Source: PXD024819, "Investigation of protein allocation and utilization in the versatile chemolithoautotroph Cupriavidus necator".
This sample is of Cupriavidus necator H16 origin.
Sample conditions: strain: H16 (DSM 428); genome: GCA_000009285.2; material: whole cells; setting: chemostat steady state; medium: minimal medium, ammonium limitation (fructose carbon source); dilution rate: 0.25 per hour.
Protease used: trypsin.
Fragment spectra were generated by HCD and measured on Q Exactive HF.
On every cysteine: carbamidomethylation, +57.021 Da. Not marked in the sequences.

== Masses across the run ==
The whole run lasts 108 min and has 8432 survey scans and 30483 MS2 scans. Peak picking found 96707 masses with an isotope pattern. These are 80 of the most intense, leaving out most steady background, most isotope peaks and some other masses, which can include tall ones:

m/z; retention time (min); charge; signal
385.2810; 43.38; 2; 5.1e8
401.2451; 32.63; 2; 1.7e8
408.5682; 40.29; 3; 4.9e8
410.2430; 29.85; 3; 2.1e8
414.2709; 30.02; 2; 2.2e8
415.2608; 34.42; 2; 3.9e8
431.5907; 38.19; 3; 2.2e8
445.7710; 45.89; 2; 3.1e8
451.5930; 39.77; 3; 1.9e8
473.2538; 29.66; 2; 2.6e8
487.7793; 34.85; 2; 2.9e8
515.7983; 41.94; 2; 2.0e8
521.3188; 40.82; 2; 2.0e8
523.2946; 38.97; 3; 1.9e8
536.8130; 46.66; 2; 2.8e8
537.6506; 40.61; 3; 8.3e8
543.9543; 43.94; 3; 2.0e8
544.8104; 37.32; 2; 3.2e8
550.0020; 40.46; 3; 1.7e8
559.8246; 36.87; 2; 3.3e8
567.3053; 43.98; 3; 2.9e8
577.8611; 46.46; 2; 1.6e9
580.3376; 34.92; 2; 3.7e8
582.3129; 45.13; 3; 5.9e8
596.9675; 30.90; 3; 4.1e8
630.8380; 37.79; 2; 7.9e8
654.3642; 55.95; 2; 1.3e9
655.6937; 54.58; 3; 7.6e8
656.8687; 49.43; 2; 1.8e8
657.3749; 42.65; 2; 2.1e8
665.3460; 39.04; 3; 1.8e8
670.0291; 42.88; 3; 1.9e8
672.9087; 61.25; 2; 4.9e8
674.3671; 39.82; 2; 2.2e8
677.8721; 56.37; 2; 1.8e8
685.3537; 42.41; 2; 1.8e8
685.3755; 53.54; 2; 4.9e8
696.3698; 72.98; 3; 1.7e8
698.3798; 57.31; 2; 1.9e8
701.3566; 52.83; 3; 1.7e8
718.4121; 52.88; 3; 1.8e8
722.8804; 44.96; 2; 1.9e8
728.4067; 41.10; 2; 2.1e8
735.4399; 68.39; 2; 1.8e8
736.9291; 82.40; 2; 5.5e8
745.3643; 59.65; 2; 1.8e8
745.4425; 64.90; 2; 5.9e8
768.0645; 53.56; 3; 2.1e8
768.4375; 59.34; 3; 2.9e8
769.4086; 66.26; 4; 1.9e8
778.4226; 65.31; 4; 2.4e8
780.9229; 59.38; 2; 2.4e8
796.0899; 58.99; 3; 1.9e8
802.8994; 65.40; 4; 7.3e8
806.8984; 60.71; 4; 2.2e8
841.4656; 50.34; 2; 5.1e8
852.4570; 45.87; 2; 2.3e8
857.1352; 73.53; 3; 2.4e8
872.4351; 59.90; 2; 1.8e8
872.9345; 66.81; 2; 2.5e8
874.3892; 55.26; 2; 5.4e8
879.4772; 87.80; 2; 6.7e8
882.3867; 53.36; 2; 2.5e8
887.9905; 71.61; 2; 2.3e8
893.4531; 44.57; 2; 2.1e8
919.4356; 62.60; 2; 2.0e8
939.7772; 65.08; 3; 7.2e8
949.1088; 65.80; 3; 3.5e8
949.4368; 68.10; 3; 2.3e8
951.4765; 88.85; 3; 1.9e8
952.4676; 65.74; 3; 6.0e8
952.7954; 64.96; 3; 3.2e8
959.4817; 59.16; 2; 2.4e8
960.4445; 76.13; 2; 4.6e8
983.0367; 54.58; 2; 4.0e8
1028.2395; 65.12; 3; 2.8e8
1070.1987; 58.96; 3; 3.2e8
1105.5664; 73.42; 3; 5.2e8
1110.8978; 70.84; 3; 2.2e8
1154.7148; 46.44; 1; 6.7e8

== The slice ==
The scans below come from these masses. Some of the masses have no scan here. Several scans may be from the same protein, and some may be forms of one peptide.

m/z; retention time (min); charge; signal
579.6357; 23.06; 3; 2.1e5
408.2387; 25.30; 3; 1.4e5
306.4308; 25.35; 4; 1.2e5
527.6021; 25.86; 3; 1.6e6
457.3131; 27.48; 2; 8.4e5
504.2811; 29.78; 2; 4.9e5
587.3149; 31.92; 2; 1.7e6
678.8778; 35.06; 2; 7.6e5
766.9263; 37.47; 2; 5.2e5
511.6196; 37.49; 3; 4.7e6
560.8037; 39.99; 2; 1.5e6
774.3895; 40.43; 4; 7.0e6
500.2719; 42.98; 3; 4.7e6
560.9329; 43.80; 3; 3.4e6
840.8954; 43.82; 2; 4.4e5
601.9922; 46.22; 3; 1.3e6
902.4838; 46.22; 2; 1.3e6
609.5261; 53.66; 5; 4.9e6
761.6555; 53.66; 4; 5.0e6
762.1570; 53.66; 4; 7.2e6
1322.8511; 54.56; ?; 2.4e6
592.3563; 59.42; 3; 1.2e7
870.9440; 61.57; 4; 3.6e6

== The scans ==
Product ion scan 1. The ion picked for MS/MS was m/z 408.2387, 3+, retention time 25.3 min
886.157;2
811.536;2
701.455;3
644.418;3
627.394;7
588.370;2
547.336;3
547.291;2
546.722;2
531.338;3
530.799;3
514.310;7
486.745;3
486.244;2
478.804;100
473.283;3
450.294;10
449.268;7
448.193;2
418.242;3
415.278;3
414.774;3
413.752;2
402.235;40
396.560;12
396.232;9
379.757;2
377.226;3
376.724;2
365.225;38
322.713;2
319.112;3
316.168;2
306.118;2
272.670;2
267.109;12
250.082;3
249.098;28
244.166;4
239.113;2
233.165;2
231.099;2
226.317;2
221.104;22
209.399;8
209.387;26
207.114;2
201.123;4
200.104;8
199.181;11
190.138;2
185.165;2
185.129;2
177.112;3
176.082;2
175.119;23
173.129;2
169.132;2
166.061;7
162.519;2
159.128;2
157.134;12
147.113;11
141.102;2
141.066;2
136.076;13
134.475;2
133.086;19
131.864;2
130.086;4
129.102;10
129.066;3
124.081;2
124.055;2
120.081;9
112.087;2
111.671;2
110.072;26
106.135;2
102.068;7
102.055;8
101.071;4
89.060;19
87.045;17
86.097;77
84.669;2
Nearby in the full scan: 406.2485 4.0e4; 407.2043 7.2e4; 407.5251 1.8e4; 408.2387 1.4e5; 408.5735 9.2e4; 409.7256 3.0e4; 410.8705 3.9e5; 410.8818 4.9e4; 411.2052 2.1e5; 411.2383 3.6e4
ID: EHGAALLSLRR, probability 0.99
Peak assignments: 86.097 is Imm-L/I | 101.071 is GA-CO internal | 102.055 is a1+ | 110.072 is Imm-H | 112.087 is Imm-R-NH3 | 129.066 is GA internal | 157.134 is AL-CO internal | 173.129 is LS-CO internal | 175.119 is y1+ | 185.129 is AL internal | 200.104 is GAA internal | 201.123 is LS internal | 239.113 is a2+ | 249.098 is b2-H2O+ | 267.109 is b2+ | 306.118 is b3-H2O+ | 322.713 is y5++ | 365.225 is y10+++ | 402.235 is p-H2O+++ | 414.774 is y7++ | 415.278 is y7++ M+1 | 448.193 is b5-H2O+ | 450.294 is y8++ | 478.804 is y9++ | 514.310 is y4-NH3+ | 531.338 is y4+ | 547.336 is y10++ | 627.394 is y5-NH3+ | 644.418 is y5+

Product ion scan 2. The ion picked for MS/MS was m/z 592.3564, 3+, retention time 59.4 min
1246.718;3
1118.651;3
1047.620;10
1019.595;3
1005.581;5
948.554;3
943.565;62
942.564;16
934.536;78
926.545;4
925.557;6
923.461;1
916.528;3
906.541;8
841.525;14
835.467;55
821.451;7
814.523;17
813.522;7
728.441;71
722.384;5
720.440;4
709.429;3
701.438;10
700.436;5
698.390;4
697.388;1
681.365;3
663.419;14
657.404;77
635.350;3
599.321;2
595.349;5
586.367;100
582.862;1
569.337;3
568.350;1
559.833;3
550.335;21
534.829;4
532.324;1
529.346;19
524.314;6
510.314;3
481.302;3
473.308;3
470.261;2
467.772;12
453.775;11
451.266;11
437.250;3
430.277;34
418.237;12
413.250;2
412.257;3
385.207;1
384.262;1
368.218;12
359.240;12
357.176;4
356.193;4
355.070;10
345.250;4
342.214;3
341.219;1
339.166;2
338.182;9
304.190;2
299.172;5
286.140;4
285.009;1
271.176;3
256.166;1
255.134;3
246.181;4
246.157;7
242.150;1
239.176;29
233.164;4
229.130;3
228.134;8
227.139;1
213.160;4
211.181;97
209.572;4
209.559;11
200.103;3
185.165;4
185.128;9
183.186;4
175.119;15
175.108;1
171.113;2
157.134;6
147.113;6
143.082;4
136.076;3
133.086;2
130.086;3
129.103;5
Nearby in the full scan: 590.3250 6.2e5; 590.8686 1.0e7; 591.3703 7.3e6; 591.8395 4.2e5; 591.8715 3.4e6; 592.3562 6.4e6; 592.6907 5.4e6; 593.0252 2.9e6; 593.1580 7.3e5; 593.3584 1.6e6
ID: ISHLVLGDVLAAGVALAR, probability 0.99
Peak assignments: 143.082 is AA internal | 157.134 is LA-CO internal | 171.113 is LG internal | 175.119 is y1+ | 185.128 is LA internal | 185.165 is LV-CO internal | 200.103 is AAG internal | 213.160 is LV internal | 228.134 is AGV internal | 229.130 is y2-NH3+ | 246.157 is y2+ | 256.166 is LAA internal | 286.140 is LGD internal | 299.172 is AAGV internal | 338.182 is b3+ | 341.219 is GVAL internal | 342.214 is y3-NH3+ | 359.240 is y3+ | 385.207 is VLGD internal | 413.250 is y4-NH3+ | 418.237 is b8++ | 430.277 is y4+ | 437.250 is SHLV internal | 451.266 is b4+ | 467.772 is b9++ | 524.314 is b10++ | 529.346 is y5+ | 532.324 is b5-H2O+ | 550.335 is b5+ | 559.833 is b11++ | 569.337 is y6-NH3+ | 586.367 is y6+ | 595.349 is b12++ | 657.404 is y7+ | 663.419 is b6+ | 720.440 is b7+ | 728.441 is y8+ | 835.467 is b8+ | 841.525 is y9+ | 906.541 is a9+ | 916.528 is b9-H2O+ | 934.536 is b9+ | 1047.620 is b10+ | 1118.651 is b11+ | 1246.718 is b13+

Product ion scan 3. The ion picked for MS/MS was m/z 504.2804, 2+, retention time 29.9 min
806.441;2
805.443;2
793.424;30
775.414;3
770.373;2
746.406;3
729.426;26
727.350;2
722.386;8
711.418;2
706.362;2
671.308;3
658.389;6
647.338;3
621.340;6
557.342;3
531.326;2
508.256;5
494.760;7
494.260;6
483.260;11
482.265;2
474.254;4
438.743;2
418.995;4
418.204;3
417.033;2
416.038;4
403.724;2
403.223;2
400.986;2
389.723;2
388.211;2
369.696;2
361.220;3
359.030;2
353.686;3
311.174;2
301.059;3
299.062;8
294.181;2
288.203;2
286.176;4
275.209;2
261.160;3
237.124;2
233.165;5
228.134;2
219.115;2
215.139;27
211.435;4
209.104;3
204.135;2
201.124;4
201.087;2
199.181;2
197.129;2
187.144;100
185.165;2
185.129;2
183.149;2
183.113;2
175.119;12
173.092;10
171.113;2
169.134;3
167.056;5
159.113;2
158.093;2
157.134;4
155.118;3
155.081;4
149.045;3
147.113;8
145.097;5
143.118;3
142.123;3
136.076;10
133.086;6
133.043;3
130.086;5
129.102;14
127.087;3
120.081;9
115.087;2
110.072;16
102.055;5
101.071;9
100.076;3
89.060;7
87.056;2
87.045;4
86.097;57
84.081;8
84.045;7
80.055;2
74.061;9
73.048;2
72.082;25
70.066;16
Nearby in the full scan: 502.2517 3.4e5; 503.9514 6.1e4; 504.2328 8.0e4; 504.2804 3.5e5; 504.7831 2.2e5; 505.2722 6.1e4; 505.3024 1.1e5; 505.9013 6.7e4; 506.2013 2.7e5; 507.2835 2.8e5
ID: TIATLM(+15.99)SVR, probability 0.99
Peak assignments: 72.082 is Imm-V | 74.061 is a1+ | 86.097 is Imm-L/I | 145.097 is AT-CO internal | 155.081 is AT-H2O internal | 157.134 is IA-CO internal | 158.093 is y1-NH3+ | 173.092 is AT internal | 175.119 is y1+ | 185.129 is IA internal | 187.144 is a2+ | 197.129 is b2-H2O+ | 215.139 is b2+ | 286.176 is b3+ | 311.174 is y5++ | 361.220 is y3+ | 388.211 is y7-H2O++ | 508.256 is y4+ | 557.342 is y5-CH4SO+ | 621.340 is y5+ | 647.338 is b6+ | 658.389 is y6-CH4SO+ | 722.386 is y6+ | 729.426 is y7-CH4SO+ | 775.414 is y7-H2O+ | 793.424 is y7+

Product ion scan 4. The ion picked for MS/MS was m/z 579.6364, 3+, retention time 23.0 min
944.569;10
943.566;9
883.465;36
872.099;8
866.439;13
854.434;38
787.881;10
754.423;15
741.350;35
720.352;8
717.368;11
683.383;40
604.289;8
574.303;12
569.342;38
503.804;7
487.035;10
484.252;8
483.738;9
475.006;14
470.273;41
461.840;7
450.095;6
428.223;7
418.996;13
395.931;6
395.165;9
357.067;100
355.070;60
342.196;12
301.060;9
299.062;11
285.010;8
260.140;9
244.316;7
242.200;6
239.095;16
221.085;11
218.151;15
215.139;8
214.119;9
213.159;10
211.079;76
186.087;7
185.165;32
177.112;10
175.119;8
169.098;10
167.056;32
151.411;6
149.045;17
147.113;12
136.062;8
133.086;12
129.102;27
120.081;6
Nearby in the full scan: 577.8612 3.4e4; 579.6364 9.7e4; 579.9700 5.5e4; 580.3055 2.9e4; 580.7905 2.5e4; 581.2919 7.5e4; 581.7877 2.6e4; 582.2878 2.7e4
ID: RLAEVNAELEQHEAK, probability 0.99
Peak assignments: 129.102 is y1-H2O+ | 147.113 is y1+ | 218.151 is y2+ | 242.200 is a2+ | 342.196 is b6++ | 395.165 is EQH internal | 470.273 is b4+ | 484.252 is y4+ | 569.342 is b5+ | 683.383 is b6+ | 741.350 is y6+ | 754.423 is b7+ | 854.434 is y7+ | 866.439 is b8-NH3+ | 883.465 is b8+

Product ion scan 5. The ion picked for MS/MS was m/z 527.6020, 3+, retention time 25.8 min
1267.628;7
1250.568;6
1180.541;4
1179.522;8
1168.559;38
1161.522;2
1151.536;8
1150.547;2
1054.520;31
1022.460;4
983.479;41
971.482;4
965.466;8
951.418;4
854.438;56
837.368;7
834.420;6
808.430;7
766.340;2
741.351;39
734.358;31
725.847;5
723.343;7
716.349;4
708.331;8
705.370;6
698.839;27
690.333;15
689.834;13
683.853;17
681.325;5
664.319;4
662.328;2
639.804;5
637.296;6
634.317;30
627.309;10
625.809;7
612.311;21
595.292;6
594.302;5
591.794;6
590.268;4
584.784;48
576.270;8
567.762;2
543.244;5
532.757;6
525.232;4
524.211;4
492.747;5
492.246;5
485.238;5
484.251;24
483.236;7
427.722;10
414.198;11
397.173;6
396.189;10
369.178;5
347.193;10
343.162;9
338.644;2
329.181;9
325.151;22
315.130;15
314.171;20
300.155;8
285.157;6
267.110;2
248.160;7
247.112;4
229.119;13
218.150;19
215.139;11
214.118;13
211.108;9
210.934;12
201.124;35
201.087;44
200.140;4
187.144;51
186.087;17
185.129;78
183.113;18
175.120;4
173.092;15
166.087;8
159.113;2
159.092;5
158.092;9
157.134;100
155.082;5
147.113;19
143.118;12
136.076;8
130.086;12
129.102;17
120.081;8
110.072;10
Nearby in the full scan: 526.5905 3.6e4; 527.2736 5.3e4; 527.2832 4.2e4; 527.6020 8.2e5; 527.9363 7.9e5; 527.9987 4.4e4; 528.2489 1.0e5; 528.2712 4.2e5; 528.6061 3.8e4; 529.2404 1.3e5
Relative to scan 4, the neutral mass is about 156.10 Da lighter. The peaks in common include scan 4's y1+, y2+, y4+, y6+ and y7+. Shifted by that mass: scan 4's b4+ to 314.171 (b3+ here).
ID: LAEVNAELEQHEAK, probability 0.99
Peak assignments: 110.072 is Imm-H | 129.102 is y1-H2O+ | 130.086 is y1-NH3+ | 147.113 is y1+ | 157.134 is a2+ | 158.092 is NA-CO internal | 173.092 is AE-CO internal | 185.129 is b2+ | 186.087 is NA internal | 200.140 is y2-H2O+ | 201.087 is AE internal | 201.124 is y2-NH3+ | 211.108 is EV-H2O internal | 214.118 is VN internal | 218.150 is y2+ | 229.119 is EV internal | 267.110 is HE internal | 285.157 is VNA internal | 300.155 is AEV internal | 314.171 is b3+ | 315.130 is NAE internal | 325.151 is EVN-H2O internal | 329.181 is y3-H2O+ | 343.162 is EVN internal | 347.193 is y3+ | 414.198 is AEVN internal | 427.722 is y7++ | 483.236 is y8-H2O++ | 484.251 is y4+ | 492.246 is y8++ | 492.747 is y8++ M+1 | 524.211 is EQHE internal | 576.270 is y10-NH3++ | 584.784 is y10++ | 594.302 is y5-H2O+ | 612.311 is y5+ | 625.809 is y11-NH3++ | 634.317 is y11++ | 689.834 is y12-H2O++ | 690.333 is y12-NH3++ | 698.839 is y12++ | 723.343 is y6-H2O+ | 725.847 is y13-NH3++ | 734.358 is y13++ | 741.351 is y6+ | 854.438 is y7+ | 965.466 is y8-H2O+ | 983.479 is y8+ | 1054.520 is y9+ | 1150.547 is y10-H2O+ | 1151.536 is y10-NH3+ | 1168.559 is y10+ | 1267.628 is y11+

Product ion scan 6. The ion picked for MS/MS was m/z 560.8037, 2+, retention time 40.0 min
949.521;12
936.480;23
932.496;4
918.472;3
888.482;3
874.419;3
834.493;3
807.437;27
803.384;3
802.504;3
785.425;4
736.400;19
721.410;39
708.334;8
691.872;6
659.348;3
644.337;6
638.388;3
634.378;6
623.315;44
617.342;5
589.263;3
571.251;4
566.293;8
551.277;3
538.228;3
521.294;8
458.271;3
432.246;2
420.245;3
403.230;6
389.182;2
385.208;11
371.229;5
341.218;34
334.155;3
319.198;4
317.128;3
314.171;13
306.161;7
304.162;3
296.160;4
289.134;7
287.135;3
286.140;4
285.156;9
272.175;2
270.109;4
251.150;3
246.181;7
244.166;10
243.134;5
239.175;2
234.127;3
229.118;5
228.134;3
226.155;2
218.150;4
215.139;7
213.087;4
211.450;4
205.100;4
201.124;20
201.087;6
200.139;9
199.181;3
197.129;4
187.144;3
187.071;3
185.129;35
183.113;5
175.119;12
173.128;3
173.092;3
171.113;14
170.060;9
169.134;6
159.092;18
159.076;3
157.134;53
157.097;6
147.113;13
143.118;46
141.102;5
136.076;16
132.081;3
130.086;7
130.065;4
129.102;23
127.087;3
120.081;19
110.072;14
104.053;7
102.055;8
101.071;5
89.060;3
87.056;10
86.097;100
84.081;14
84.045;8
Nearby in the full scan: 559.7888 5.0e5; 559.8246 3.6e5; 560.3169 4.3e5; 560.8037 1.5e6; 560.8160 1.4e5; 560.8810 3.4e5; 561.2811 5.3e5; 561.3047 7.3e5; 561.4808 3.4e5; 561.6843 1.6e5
ID: ALEALGYVER, probability 0.99
Peak assignments: 84.045 is Imm-E-H2O | 86.097 is Imm-L/I | 102.055 is Imm-E | 136.076 is Imm-Y | 157.134 is a2+ | 175.119 is y1+ | 185.129 is b2+ | 287.135 is y2-NH3+ | 296.160 is b3-H2O+ | 304.162 is y2+ | 314.171 is b3+ | 385.208 is b4+ | 403.230 is y3+ | 566.293 is y4+ | 623.315 is y5+ | 736.400 is y6+ | 807.437 is y7+ | 918.472 is y8-H2O+ | 936.480 is y8+

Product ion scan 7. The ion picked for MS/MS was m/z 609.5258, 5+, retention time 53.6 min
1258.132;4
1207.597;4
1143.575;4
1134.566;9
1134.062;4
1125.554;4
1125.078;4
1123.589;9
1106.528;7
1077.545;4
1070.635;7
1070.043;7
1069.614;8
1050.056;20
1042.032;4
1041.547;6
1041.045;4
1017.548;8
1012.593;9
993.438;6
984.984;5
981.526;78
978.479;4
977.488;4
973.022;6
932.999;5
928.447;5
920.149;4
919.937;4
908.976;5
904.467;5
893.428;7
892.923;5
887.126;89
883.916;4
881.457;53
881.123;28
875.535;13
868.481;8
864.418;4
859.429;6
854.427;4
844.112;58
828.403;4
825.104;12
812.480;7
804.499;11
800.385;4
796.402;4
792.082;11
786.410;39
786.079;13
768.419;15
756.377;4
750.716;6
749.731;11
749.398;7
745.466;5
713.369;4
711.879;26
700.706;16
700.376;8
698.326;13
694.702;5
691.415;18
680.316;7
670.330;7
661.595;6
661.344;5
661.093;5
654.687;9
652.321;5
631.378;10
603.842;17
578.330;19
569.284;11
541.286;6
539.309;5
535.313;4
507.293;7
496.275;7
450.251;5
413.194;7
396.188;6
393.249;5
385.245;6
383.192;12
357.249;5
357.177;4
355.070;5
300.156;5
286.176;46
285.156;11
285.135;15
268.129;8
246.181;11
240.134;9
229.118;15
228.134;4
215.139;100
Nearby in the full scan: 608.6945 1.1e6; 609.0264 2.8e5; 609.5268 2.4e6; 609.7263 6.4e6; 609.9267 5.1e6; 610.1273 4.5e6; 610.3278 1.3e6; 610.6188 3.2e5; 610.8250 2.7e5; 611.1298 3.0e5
ID: TLAVEGVQFHPESILSEHGHALLANFVK, probability 0.99
Peak assignments: 215.139 is b2+ | 228.134 is VQ internal | 229.118 is VE internal | 246.181 is y2+ | 285.135 is FH internal | 285.156 is GVQ internal | 286.176 is b3+ | 300.156 is AVE internal | 357.177 is AVEG internal | 357.249 is a4+ | 385.245 is b4+ | 393.249 is y3+ | 413.194 is QFH internal | 496.275 is b5-H2O+ | 507.293 is y4+ | 535.313 is y10++ | 578.330 is y5+ | 603.842 is y11++ | 654.687 is y18+++ | 691.415 is y6+ | 700.376 is y19+++ | 700.706 is y19+++ M+1 | 711.879 is y13++ | 749.398 is y20+++ | 749.731 is y20+++ M+1 | 768.419 is y14++ | 792.082 is y21+++ | 804.499 is y7+ | 825.104 is y22+++ | 844.112 is y23+++ | 868.481 is y16++ | 875.535 is y8+ | 887.126 is y24+++ | 920.149 is y25+++ | 932.999 is y17++ | 973.022 is y18-NH3++ | 981.526 is y18++ | 1012.593 is y9+ | 1041.045 is y19-H2O++ | 1041.547 is y19-NH3++ | 1050.056 is y19++ | 1069.614 is y10+ | 1123.589 is y20++

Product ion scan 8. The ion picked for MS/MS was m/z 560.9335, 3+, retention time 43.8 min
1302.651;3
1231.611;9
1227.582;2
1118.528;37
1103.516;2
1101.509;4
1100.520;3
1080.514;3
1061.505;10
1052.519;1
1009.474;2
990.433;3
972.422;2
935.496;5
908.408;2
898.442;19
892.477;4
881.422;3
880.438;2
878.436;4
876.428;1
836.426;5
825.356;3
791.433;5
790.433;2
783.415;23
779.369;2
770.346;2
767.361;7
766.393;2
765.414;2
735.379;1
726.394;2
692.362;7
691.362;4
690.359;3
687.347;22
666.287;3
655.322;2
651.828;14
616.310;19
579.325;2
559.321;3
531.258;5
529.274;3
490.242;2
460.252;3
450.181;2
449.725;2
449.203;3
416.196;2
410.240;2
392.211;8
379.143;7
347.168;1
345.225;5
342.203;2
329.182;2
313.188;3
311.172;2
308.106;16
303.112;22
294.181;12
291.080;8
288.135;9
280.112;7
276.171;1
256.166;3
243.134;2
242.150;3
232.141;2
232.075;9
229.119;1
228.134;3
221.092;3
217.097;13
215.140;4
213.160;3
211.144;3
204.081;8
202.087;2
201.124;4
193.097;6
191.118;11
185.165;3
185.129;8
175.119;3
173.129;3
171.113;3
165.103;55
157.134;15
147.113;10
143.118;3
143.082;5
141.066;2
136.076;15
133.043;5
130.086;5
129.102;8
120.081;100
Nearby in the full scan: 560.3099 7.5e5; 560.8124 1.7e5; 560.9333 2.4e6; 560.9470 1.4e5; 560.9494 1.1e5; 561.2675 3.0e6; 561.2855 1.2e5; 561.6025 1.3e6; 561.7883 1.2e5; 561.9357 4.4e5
ID: FCAALGYDGFREFK, probability 0.99
Peak assignments: 120.081 is Imm-F | 129.102 is y1-H2O+ | 130.086 is y1-NH3+ | 133.043 is Imm-C(cam) | 136.076 is Imm-Y | 143.082 is AA internal | 143.118 is LG-CO internal | 147.113 is y1+ | 157.134 is AL-CO internal | 171.113 is LG internal | 185.129 is AL internal | 193.097 is GY-CO internal | 204.081 is CA-CO internal | 221.092 is GY internal | 232.075 is CA internal | 242.150 is ALG internal | 256.166 is AAL internal | 276.171 is y2-H2O+ | 280.112 is a2+ | 294.181 is y2+ | 303.112 is CAA internal | 308.106 is b2+ | 313.188 is AALG internal | 379.143 is b3+ | 392.211 is y6++ | 416.196 is CAAL internal | 449.203 is LGYD internal | 449.725 is y7++ | 450.181 is b4+ | 490.242 is GFRE internal | 531.258 is y8++ | 579.325 is y4+ | 616.310 is y10++ | 651.828 is y11++ | 687.347 is y12++ | 726.394 is y5+ | 766.393 is y6-NH3+ | 767.361 is y13++ | 783.415 is y6+ | 880.438 is y7-H2O+ | 881.422 is y7-NH3+ | 898.442 is y7+ | 1061.505 is y8+ | 1100.520 is y9-H2O+ | 1101.509 is y9-NH3+ | 1118.528 is y9+ | 1231.611 is y10+ | 1302.651 is y11+

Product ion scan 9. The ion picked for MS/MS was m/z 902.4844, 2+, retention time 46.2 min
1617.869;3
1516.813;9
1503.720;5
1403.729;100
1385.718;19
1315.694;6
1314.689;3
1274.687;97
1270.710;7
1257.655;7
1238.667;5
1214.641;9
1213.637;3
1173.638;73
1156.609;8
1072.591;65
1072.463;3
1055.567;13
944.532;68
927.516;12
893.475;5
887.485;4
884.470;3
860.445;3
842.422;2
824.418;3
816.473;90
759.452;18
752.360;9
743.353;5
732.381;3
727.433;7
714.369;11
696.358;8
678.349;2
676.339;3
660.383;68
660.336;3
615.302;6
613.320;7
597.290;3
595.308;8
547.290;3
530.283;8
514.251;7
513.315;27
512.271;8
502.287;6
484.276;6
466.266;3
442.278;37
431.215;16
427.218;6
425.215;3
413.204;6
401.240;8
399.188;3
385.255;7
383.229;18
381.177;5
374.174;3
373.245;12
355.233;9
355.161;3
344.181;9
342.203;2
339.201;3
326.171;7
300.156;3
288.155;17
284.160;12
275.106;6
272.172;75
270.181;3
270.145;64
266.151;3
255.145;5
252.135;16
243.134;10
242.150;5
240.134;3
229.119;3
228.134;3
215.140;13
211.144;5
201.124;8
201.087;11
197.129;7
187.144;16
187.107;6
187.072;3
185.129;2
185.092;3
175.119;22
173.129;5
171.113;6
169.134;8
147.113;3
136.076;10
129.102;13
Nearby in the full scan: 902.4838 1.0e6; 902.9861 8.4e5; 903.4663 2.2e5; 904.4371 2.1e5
ID: VSTIETTQQGVFAGLPR, probability 0.99
Peak assignments: 171.113 is GL internal | 175.119 is y1+ | 187.107 is b2+ | 187.144 is TI-CO internal | 197.129 is TI-H2O internal | 211.144 is LP internal | 215.140 is TI internal | 242.150 is AGL internal | 243.134 is IE internal | 255.145 is y2-NH3+ | 270.145 is b3-H2O+ | 272.172 is y2+ | 288.155 is b3+ | 326.171 is TIE-H2O internal | 339.201 is AGLP internal | 344.181 is TIE internal | 373.245 is a4+ | 383.229 is b4-H2O+ | 385.255 is y3+ | 401.240 is b4+ | 431.215 is STIE internal | 442.278 is y4+ | 502.287 is a5+ | 512.271 is b5-H2O+ | 513.315 is y5+ | 530.283 is b5+ | 613.320 is b6-H2O+ | 660.383 is y6+ | 714.369 is b7-H2O+ | 732.381 is b7+ | 759.452 is y7+ | 816.473 is y8+ | 842.422 is b8-H2O+ | 893.475 is p-H2O++ | 944.532 is y9+ | 1055.567 is y10-NH3+ | 1072.591 is y10+ | 1156.609 is y11-NH3+ | 1173.638 is y11+ | 1257.655 is y12-NH3+ | 1274.687 is y12+ | 1385.718 is y13-H2O+ | 1403.729 is y13+ | 1516.813 is y14+ | 1617.869 is y15+

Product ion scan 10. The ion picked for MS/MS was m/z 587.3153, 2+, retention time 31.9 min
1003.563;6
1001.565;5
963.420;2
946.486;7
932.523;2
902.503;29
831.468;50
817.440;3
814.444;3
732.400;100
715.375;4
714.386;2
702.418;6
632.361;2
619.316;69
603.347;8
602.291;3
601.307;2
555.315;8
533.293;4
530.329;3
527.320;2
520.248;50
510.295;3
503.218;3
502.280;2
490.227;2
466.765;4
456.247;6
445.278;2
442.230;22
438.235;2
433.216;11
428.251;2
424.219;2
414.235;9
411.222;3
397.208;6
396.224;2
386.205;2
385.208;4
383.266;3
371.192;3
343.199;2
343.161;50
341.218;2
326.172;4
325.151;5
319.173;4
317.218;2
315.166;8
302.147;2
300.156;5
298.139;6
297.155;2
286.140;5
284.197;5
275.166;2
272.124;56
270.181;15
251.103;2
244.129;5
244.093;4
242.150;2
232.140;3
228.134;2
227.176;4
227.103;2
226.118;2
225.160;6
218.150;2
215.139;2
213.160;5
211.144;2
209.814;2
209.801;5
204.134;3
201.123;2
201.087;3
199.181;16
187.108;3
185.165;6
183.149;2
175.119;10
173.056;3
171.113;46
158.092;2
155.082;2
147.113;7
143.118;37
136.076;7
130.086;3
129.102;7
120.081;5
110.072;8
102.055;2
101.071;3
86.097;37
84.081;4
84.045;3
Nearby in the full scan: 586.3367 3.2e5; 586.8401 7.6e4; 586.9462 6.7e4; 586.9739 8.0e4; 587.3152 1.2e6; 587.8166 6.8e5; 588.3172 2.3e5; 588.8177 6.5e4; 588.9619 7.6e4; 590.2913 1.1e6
ID: GDVAVLVSNSGR, probability 0.99
Peak assignments: 86.097 is Imm-L/I | 143.118 is VA-CO internal | 158.092 is y1-NH3+ | 171.113 is VA internal | 173.056 is b2+ | 175.119 is y1+ | 185.165 is VL-CO internal | 187.108 is VS internal | 213.160 is VL internal | 232.140 is y2+ | 244.129 is a3+ | 270.181 is VAV internal | 272.124 is b3+ | 284.197 is AVL internal | 286.140 is DVA internal | 302.147 is y3-NH3+ | 315.166 is a4+ | 319.173 is y3+ | 325.151 is b4-H2O+ | 343.161 is b4+ | 383.266 is VAVL internal | 385.208 is DVAV internal | 414.235 is a5+ | 424.219 is b5-H2O+ | 433.216 is y4+ | 442.230 is b5+ | 503.218 is y5-NH3+ | 520.248 is y5+ | 527.320 is a6+ | 555.315 is b6+ | 601.307 is y6-H2O+ | 602.291 is y6-NH3+ | 619.316 is y6+ | 714.386 is y7-H2O+ | 715.375 is y7-NH3+ | 732.400 is y7+ | 814.444 is y8-NH3+ | 831.468 is y8+ | 902.503 is y9+ | 1001.565 is y10+

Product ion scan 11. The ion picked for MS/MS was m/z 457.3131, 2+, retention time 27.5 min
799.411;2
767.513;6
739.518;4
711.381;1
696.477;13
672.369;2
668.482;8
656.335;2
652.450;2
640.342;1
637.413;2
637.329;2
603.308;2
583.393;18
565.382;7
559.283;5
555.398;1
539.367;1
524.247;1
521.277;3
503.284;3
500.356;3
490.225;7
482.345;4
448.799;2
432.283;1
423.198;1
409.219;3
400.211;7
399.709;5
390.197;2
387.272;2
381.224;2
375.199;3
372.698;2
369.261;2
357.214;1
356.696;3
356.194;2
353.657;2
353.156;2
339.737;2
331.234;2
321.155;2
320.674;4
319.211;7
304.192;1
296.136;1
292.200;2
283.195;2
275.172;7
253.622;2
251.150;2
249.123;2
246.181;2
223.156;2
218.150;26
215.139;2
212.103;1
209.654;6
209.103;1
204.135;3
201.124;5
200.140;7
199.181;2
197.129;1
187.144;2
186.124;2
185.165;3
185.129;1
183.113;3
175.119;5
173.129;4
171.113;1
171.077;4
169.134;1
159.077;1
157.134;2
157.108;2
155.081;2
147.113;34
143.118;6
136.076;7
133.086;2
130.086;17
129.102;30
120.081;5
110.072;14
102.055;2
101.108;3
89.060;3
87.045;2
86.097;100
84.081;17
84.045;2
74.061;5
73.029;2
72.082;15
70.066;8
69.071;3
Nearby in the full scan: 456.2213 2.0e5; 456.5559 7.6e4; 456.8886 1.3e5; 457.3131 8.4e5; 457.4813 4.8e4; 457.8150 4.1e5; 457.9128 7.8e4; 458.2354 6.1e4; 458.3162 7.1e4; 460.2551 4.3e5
ID: RVLITIAK, probability 0.99
Peak assignments: 72.082 is Imm-V | 74.061 is Imm-T | 84.081 is Imm-K-NH3 | 86.097 is Imm-L/I | 101.108 is Imm-K | 129.102 is y1-H2O+ | 130.086 is y1-NH3+ | 147.113 is y1+ | 157.134 is IA-CO internal | 185.129 is IA internal | 187.144 is IT-CO internal | 197.129 is IT-H2O internal | 200.140 is y2-H2O+ | 201.124 is y2-NH3+ | 215.139 is IT internal | 218.150 is y2+ | 283.195 is b5-H2O++ | 292.200 is b5++ | 331.234 is y3+ | 339.737 is b6-H2O++ | 369.261 is b3+ | 432.283 is y4+ | 448.799 is p-NH3++ | 482.345 is b4+ | 555.398 is a5+ | 565.382 is b5-H2O+ | 583.393 is b5+ | 668.482 is a6+ | 696.477 is b6+ | 739.518 is a7+ | 767.513 is b7+

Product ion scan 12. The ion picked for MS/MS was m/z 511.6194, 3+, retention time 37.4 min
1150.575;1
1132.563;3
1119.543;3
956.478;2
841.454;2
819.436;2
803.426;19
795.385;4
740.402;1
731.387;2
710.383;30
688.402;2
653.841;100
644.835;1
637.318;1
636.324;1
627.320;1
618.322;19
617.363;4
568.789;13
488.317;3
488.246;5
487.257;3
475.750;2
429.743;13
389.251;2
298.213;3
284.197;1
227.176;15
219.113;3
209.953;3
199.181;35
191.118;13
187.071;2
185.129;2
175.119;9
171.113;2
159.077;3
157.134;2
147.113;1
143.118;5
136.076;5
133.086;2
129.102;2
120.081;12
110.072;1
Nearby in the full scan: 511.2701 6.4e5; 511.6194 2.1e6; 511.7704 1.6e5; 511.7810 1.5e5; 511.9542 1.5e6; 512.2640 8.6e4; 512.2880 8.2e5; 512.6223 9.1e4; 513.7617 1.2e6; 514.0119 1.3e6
ID: ILAVYDTLRPSER, probability 0.99
Peak assignments: 136.076 is Imm-Y | 143.118 is AV-CO internal | 157.134 is LA-CO internal | 171.113 is AV internal | 175.119 is y1+ | 185.129 is LA internal | 199.181 is a2+ | 227.176 is b2+ | 284.197 is LAV internal | 298.213 is b3+ | 429.743 is y7++ | 487.257 is y8++ | 488.246 is y4+ | 568.789 is y9++ | 618.322 is y10++ | 627.320 is y5-NH3+ | 644.835 is y11-H2O++ | 653.841 is y11++ | 710.383 is y12++ | 740.402 is y6-NH3+ | 841.454 is y7-NH3+ | 956.478 is y8-NH3+ | 1119.543 is y9-NH3+

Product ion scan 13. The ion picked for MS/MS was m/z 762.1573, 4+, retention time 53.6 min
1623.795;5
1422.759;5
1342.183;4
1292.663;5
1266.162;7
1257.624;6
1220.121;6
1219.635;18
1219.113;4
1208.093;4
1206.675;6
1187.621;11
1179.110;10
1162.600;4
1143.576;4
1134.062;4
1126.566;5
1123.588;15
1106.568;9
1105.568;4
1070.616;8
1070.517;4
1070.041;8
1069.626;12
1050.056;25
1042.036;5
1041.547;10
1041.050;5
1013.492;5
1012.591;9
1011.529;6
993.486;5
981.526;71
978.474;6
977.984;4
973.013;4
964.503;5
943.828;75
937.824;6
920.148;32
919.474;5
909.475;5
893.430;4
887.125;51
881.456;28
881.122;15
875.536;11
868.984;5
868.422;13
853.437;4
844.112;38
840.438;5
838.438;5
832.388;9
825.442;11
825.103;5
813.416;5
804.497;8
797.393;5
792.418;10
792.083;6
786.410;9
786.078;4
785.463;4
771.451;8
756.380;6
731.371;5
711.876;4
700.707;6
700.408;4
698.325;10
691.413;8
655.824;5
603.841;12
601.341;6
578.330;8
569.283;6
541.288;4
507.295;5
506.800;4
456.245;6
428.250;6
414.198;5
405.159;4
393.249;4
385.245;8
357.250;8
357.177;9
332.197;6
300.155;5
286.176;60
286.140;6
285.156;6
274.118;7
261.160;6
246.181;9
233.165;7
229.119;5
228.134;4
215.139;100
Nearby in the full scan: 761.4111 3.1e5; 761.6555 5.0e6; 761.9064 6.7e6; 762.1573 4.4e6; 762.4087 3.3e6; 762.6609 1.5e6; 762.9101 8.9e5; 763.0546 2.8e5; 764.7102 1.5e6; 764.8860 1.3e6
ID: TLAVEGVQFHPESILSEHGHALLANFVK as its M+2 isotope, probability 0.99
Peak assignments: 215.139 is b2+ | 228.134 is VQ internal | 229.119 is VE internal | 246.181 is y2+ | 285.156 is GVQ internal | 286.140 is VEG internal | 286.176 is b3+ | 300.155 is AVE internal | 357.177 is AVEG internal | 357.250 is a4+ | 385.245 is b4+ | 393.249 is y3+ | 414.198 is EGVQ internal | 506.800 is y9++ | 507.295 is y4+ | 578.330 is y5+ | 603.841 is y11++ | 691.413 is y6+ | 711.876 is y13++ | 792.083 is y21+++ | 792.418 is y21+++ M+1 | 804.497 is y7+ | 825.103 is y22+++ | 825.442 is y22+++ M+1 | 844.112 is y23+++ | 875.536 is y8+ | 887.125 is y24+++ | 919.474 is b17++ | 920.148 is y25+++ | 943.828 is y26+++ | 973.013 is y18-NH3++ | 981.526 is y18++ | 1012.591 is y9+ | 1041.050 is y19-H2O++ | 1041.547 is y19-NH3++ | 1050.056 is y19++ | 1123.588 is y20++ | 1179.110 is y21-NH3++ | 1187.621 is y21++ | 1206.675 is y11+ | 1422.759 is y13+

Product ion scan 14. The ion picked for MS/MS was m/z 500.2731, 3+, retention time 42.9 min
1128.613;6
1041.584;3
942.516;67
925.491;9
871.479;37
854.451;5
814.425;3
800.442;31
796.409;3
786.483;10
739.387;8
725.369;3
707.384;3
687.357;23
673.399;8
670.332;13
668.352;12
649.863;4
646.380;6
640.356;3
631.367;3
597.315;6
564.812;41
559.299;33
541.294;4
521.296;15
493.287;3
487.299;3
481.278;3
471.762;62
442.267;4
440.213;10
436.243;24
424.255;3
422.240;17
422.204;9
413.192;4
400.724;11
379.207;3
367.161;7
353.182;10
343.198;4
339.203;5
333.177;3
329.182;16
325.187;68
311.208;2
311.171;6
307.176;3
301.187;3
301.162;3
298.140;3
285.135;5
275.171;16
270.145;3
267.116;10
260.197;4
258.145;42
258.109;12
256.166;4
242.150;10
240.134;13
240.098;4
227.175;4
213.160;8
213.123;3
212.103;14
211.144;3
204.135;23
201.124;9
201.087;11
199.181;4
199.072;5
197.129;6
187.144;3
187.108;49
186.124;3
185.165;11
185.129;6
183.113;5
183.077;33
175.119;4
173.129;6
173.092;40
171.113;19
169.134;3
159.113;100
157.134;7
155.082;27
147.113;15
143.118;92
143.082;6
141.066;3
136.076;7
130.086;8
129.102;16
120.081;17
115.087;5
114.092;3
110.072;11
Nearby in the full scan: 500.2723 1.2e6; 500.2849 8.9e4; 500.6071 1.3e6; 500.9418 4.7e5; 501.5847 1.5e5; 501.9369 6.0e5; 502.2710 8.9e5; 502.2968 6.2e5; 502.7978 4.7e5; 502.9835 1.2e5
ID: EAGISVAALQHFAGK, probability 0.99
Peak assignments: 110.072 is Imm-H | 115.087 is AA-CO internal | 120.081 is Imm-F | 129.102 is y1-H2O+ | 130.086 is y1-NH3+ | 143.082 is AA internal | 143.118 is GI-CO internal | 147.113 is y1+ | 157.134 is AL-CO internal | 171.113 is GI internal | 173.092 is a2+ | 173.129 is IS-CO internal | 183.077 is b2-H2O+ | 183.113 is IS-H2O internal | 185.129 is AL internal | 186.124 is y2-H2O+ | 187.108 is y2-NH3+ | 201.087 is b2+ | 201.124 is IS internal | 204.135 is y2+ | 240.098 is b3-H2O+ | 242.150 is LQ internal | 256.166 is AAL internal | 258.109 is b3+ | 258.145 is y3-NH3+ | 275.171 is y3+ | 285.135 is HF internal | 329.182 is AGIS internal | 353.182 is b4-H2O+ | 379.207 is LQH internal | 400.724 is y7++ | 413.192 is QHF internal | 422.240 is y4+ | 436.243 is y8++ | 440.213 is b5-H2O+ | 471.762 is y9++ | 521.296 is y10++ | 559.299 is y5+ | 564.812 is y11++ | 649.863 is y13++ | 670.332 is y6-NH3+ | 687.357 is y6+ | 800.442 is y7+ | 854.451 is y8-NH3+ | 871.479 is y8+ | 925.491 is y9-NH3+ | 942.516 is y9+ | 1041.584 is y10+ | 1128.613 is y11+

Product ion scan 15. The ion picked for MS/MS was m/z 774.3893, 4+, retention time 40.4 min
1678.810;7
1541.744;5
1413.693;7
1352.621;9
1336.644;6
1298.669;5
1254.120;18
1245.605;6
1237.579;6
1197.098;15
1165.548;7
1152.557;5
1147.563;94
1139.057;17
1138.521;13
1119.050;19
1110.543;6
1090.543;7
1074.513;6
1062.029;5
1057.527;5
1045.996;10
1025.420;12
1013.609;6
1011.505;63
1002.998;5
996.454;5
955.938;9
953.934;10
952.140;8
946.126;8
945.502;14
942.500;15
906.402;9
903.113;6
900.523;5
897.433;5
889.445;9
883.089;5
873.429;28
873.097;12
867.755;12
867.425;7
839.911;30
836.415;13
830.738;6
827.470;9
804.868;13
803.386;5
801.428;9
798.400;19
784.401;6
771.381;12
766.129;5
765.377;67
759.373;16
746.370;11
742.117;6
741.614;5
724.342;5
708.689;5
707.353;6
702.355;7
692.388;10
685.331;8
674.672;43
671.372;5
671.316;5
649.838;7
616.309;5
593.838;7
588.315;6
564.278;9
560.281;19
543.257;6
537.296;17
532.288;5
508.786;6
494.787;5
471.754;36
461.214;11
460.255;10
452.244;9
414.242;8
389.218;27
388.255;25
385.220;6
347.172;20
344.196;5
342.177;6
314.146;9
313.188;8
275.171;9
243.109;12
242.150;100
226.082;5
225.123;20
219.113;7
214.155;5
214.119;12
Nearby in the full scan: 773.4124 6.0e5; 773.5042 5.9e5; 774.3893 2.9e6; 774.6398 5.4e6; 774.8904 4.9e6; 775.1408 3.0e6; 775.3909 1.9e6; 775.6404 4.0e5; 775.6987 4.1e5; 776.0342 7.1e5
ID: LQFAQNVGGGTPFVHQDVAADDRPADIAGK, probability 0.99
Peak assignments: 214.119 is NV internal | 214.155 is a2+ | 219.113 is FA internal | 225.123 is b2-NH3+ | 242.150 is b2+ | 243.109 is QN internal | 275.171 is y3+ | 314.146 is AQN internal | 342.177 is QNV internal | 344.196 is PFV internal | 347.172 is QFA internal | 388.255 is y4+ | 389.218 is b3+ | 414.242 is y8++ | 460.255 is b4+ | 461.214 is FAQN internal | 471.754 is y9++ | 560.281 is y16+++ | 588.315 is b5+ | 649.838 is y13++ | 671.372 is y7+ | 674.672 is y19+++ | 685.331 is b6-NH3+ | 702.355 is b6+ | 707.353 is y14++ | 724.342 is PFVHQD internal | 746.370 is y22+++ | 765.377 is y23+++ | 771.381 is y15++ | 784.401 is b7-NH3+ | 798.400 is y24+++ | 801.428 is b7+ | 827.470 is y8+ | 836.415 is y25+++ | 839.911 is y16++ | 889.445 is y17++ | 942.500 is y9+ | 1002.998 is y19-NH3++ | 1011.505 is y19++ | 1057.527 is y10+ | 1062.029 is y20++ | 1090.543 is y21++ | 1119.050 is y22++ | 1139.057 is y23-NH3++ | 1147.563 is y23++ | 1197.098 is y24++ | 1245.605 is y25-NH3++ | 1254.120 is y25++ | 1298.669 is y13+ | 1413.693 is y14+ | 1541.744 is y15+ | 1678.810 is y16+

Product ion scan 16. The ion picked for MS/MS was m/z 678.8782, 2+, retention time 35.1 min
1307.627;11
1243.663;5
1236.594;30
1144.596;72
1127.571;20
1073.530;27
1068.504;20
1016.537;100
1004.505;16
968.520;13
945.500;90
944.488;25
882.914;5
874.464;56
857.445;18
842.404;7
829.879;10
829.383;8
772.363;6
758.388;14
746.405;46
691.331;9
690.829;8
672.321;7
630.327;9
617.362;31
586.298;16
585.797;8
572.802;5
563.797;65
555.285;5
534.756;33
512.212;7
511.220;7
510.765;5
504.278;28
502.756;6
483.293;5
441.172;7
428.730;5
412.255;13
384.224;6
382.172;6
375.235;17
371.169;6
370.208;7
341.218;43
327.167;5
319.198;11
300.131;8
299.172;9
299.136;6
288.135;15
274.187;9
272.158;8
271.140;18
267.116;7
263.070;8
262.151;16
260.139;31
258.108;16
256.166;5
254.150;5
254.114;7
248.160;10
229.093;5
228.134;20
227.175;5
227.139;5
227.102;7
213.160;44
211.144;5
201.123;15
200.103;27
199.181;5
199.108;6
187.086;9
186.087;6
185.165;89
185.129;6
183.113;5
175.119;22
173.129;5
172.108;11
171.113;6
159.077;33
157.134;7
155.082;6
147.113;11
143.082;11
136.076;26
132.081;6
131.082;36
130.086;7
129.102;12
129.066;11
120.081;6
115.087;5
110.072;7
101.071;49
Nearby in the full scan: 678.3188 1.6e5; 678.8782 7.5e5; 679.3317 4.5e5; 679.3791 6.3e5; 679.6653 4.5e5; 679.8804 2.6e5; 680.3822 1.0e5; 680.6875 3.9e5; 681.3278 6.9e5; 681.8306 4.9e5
ID: IVQAAQEIELSR, probability 0.99
Peak assignments: 101.071 is Imm-Q | 115.087 is AA-CO internal | 143.082 is AA internal | 172.108 is QA-CO internal | 173.129 is LS-CO internal | 175.119 is y1+ | 183.113 is LS-H2O internal | 185.165 is a2+ | 200.103 is QA internal | 201.123 is LS internal | 213.160 is b2+ | 228.134 is VQ internal | 258.108 is QE internal | 262.151 is y2+ | 271.140 is QAA internal | 299.172 is VQA internal | 341.218 is b3+ | 370.208 is VQAA internal | 375.235 is y3+ | 412.255 is b4+ | 428.730 is y7-H2O++ | 483.293 is b5+ | 504.278 is y4+ | 563.797 is y10-H2O++ | 572.802 is y10++ | 617.362 is y5+ | 746.405 is y6+ | 857.445 is y7-NH3+ | 874.464 is y7+ | 945.500 is y8+ | 1016.537 is y9+ | 1127.571 is y10-NH3+ | 1144.596 is y10+ | 1243.663 is y11+

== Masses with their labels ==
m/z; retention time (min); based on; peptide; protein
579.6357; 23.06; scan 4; RLAEVNAELEQHEAK; PHG338
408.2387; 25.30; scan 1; EHGAALLSLRR; PHG338
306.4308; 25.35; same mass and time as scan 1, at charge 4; EHGAALLSLRR; PHG338
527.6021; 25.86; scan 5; LAEVNAELEQHEAK; PHG338
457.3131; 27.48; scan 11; RVLITIAK; MarR family transcriptional regulator (Q0K3R8)
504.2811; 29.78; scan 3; TIATLM(+15.99)SVR; SIS domain-containing protein (Q0KCF3)
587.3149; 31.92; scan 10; GDVAVLVSNSGR; SIS domain-containing protein (Q0KCF3)
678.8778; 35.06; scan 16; IVQAAQEIELSR; PHG338
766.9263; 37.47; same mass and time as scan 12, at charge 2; ILAVYDTLRPSER; SIS domain-containing protein (Q0KCF3)
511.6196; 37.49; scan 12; ILAVYDTLRPSER; SIS domain-containing protein (Q0KCF3)
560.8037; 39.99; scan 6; ALEALGYVER; MarR family transcriptional regulator (Q0K3R8)
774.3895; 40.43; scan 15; LQFAQNVGGGTPFVHQDVAADDRPADIAGK; SIS domain-containing protein (Q0KCF3)
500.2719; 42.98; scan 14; EAGISVAALQHFAGK; trpG
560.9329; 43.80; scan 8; FCAALGYDGFREFK; SIS domain-containing protein (Q0KCF3)
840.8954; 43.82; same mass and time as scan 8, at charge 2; FCAALGYDGFREFK; SIS domain-containing protein (Q0KCF3)
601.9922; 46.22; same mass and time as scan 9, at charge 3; VSTIETTQQGVFAGLPR; trpG
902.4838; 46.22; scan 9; VSTIETTQQGVFAGLPR; trpG
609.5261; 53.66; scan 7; TLAVEGVQFHPESILSEHGHALLANFVK; trpG
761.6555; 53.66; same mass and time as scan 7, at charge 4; TLAVEGVQFHPESILSEHGHALLANFVK; trpG
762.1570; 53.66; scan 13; TLAVEGVQFHPESILSEHGHALLANFVK as its M+2 isotope; trpG
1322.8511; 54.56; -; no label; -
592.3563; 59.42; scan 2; ISHLVLGDVLAAGVALAR; SIS domain-containing protein (Q0KCF3)
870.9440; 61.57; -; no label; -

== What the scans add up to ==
- Scans 1, 4, 5 and 16: 4 peptides of Chromosome partition protein Smc (PHG338, Q7WX04). These scans cover residues 42-53, 313-327 and 363-373 of its 388 residues.
- Scans 2, 3, 8, 10, 12 and 15: 6 peptides of SIS domain-containing protein (H16_A1177, Q0KCF3). These scans cover residues 5-17, 52-95, 100-108, 174-185 and 239-256 of its 315 residues.
- Scans 6 and 11: 2 peptides of MarR family transcriptional regulator (H16_B0559, Q0K3R8). These scans cover residues 86-95 and 145-152 of its 181 residues.
- Scans 7, 9, 13 and 14: 3 peptides of Anthranilate synthase component II (trpG, Q0K6I2). These scans cover residues 58-72, 104-120 and 159-186 of its 189 residues.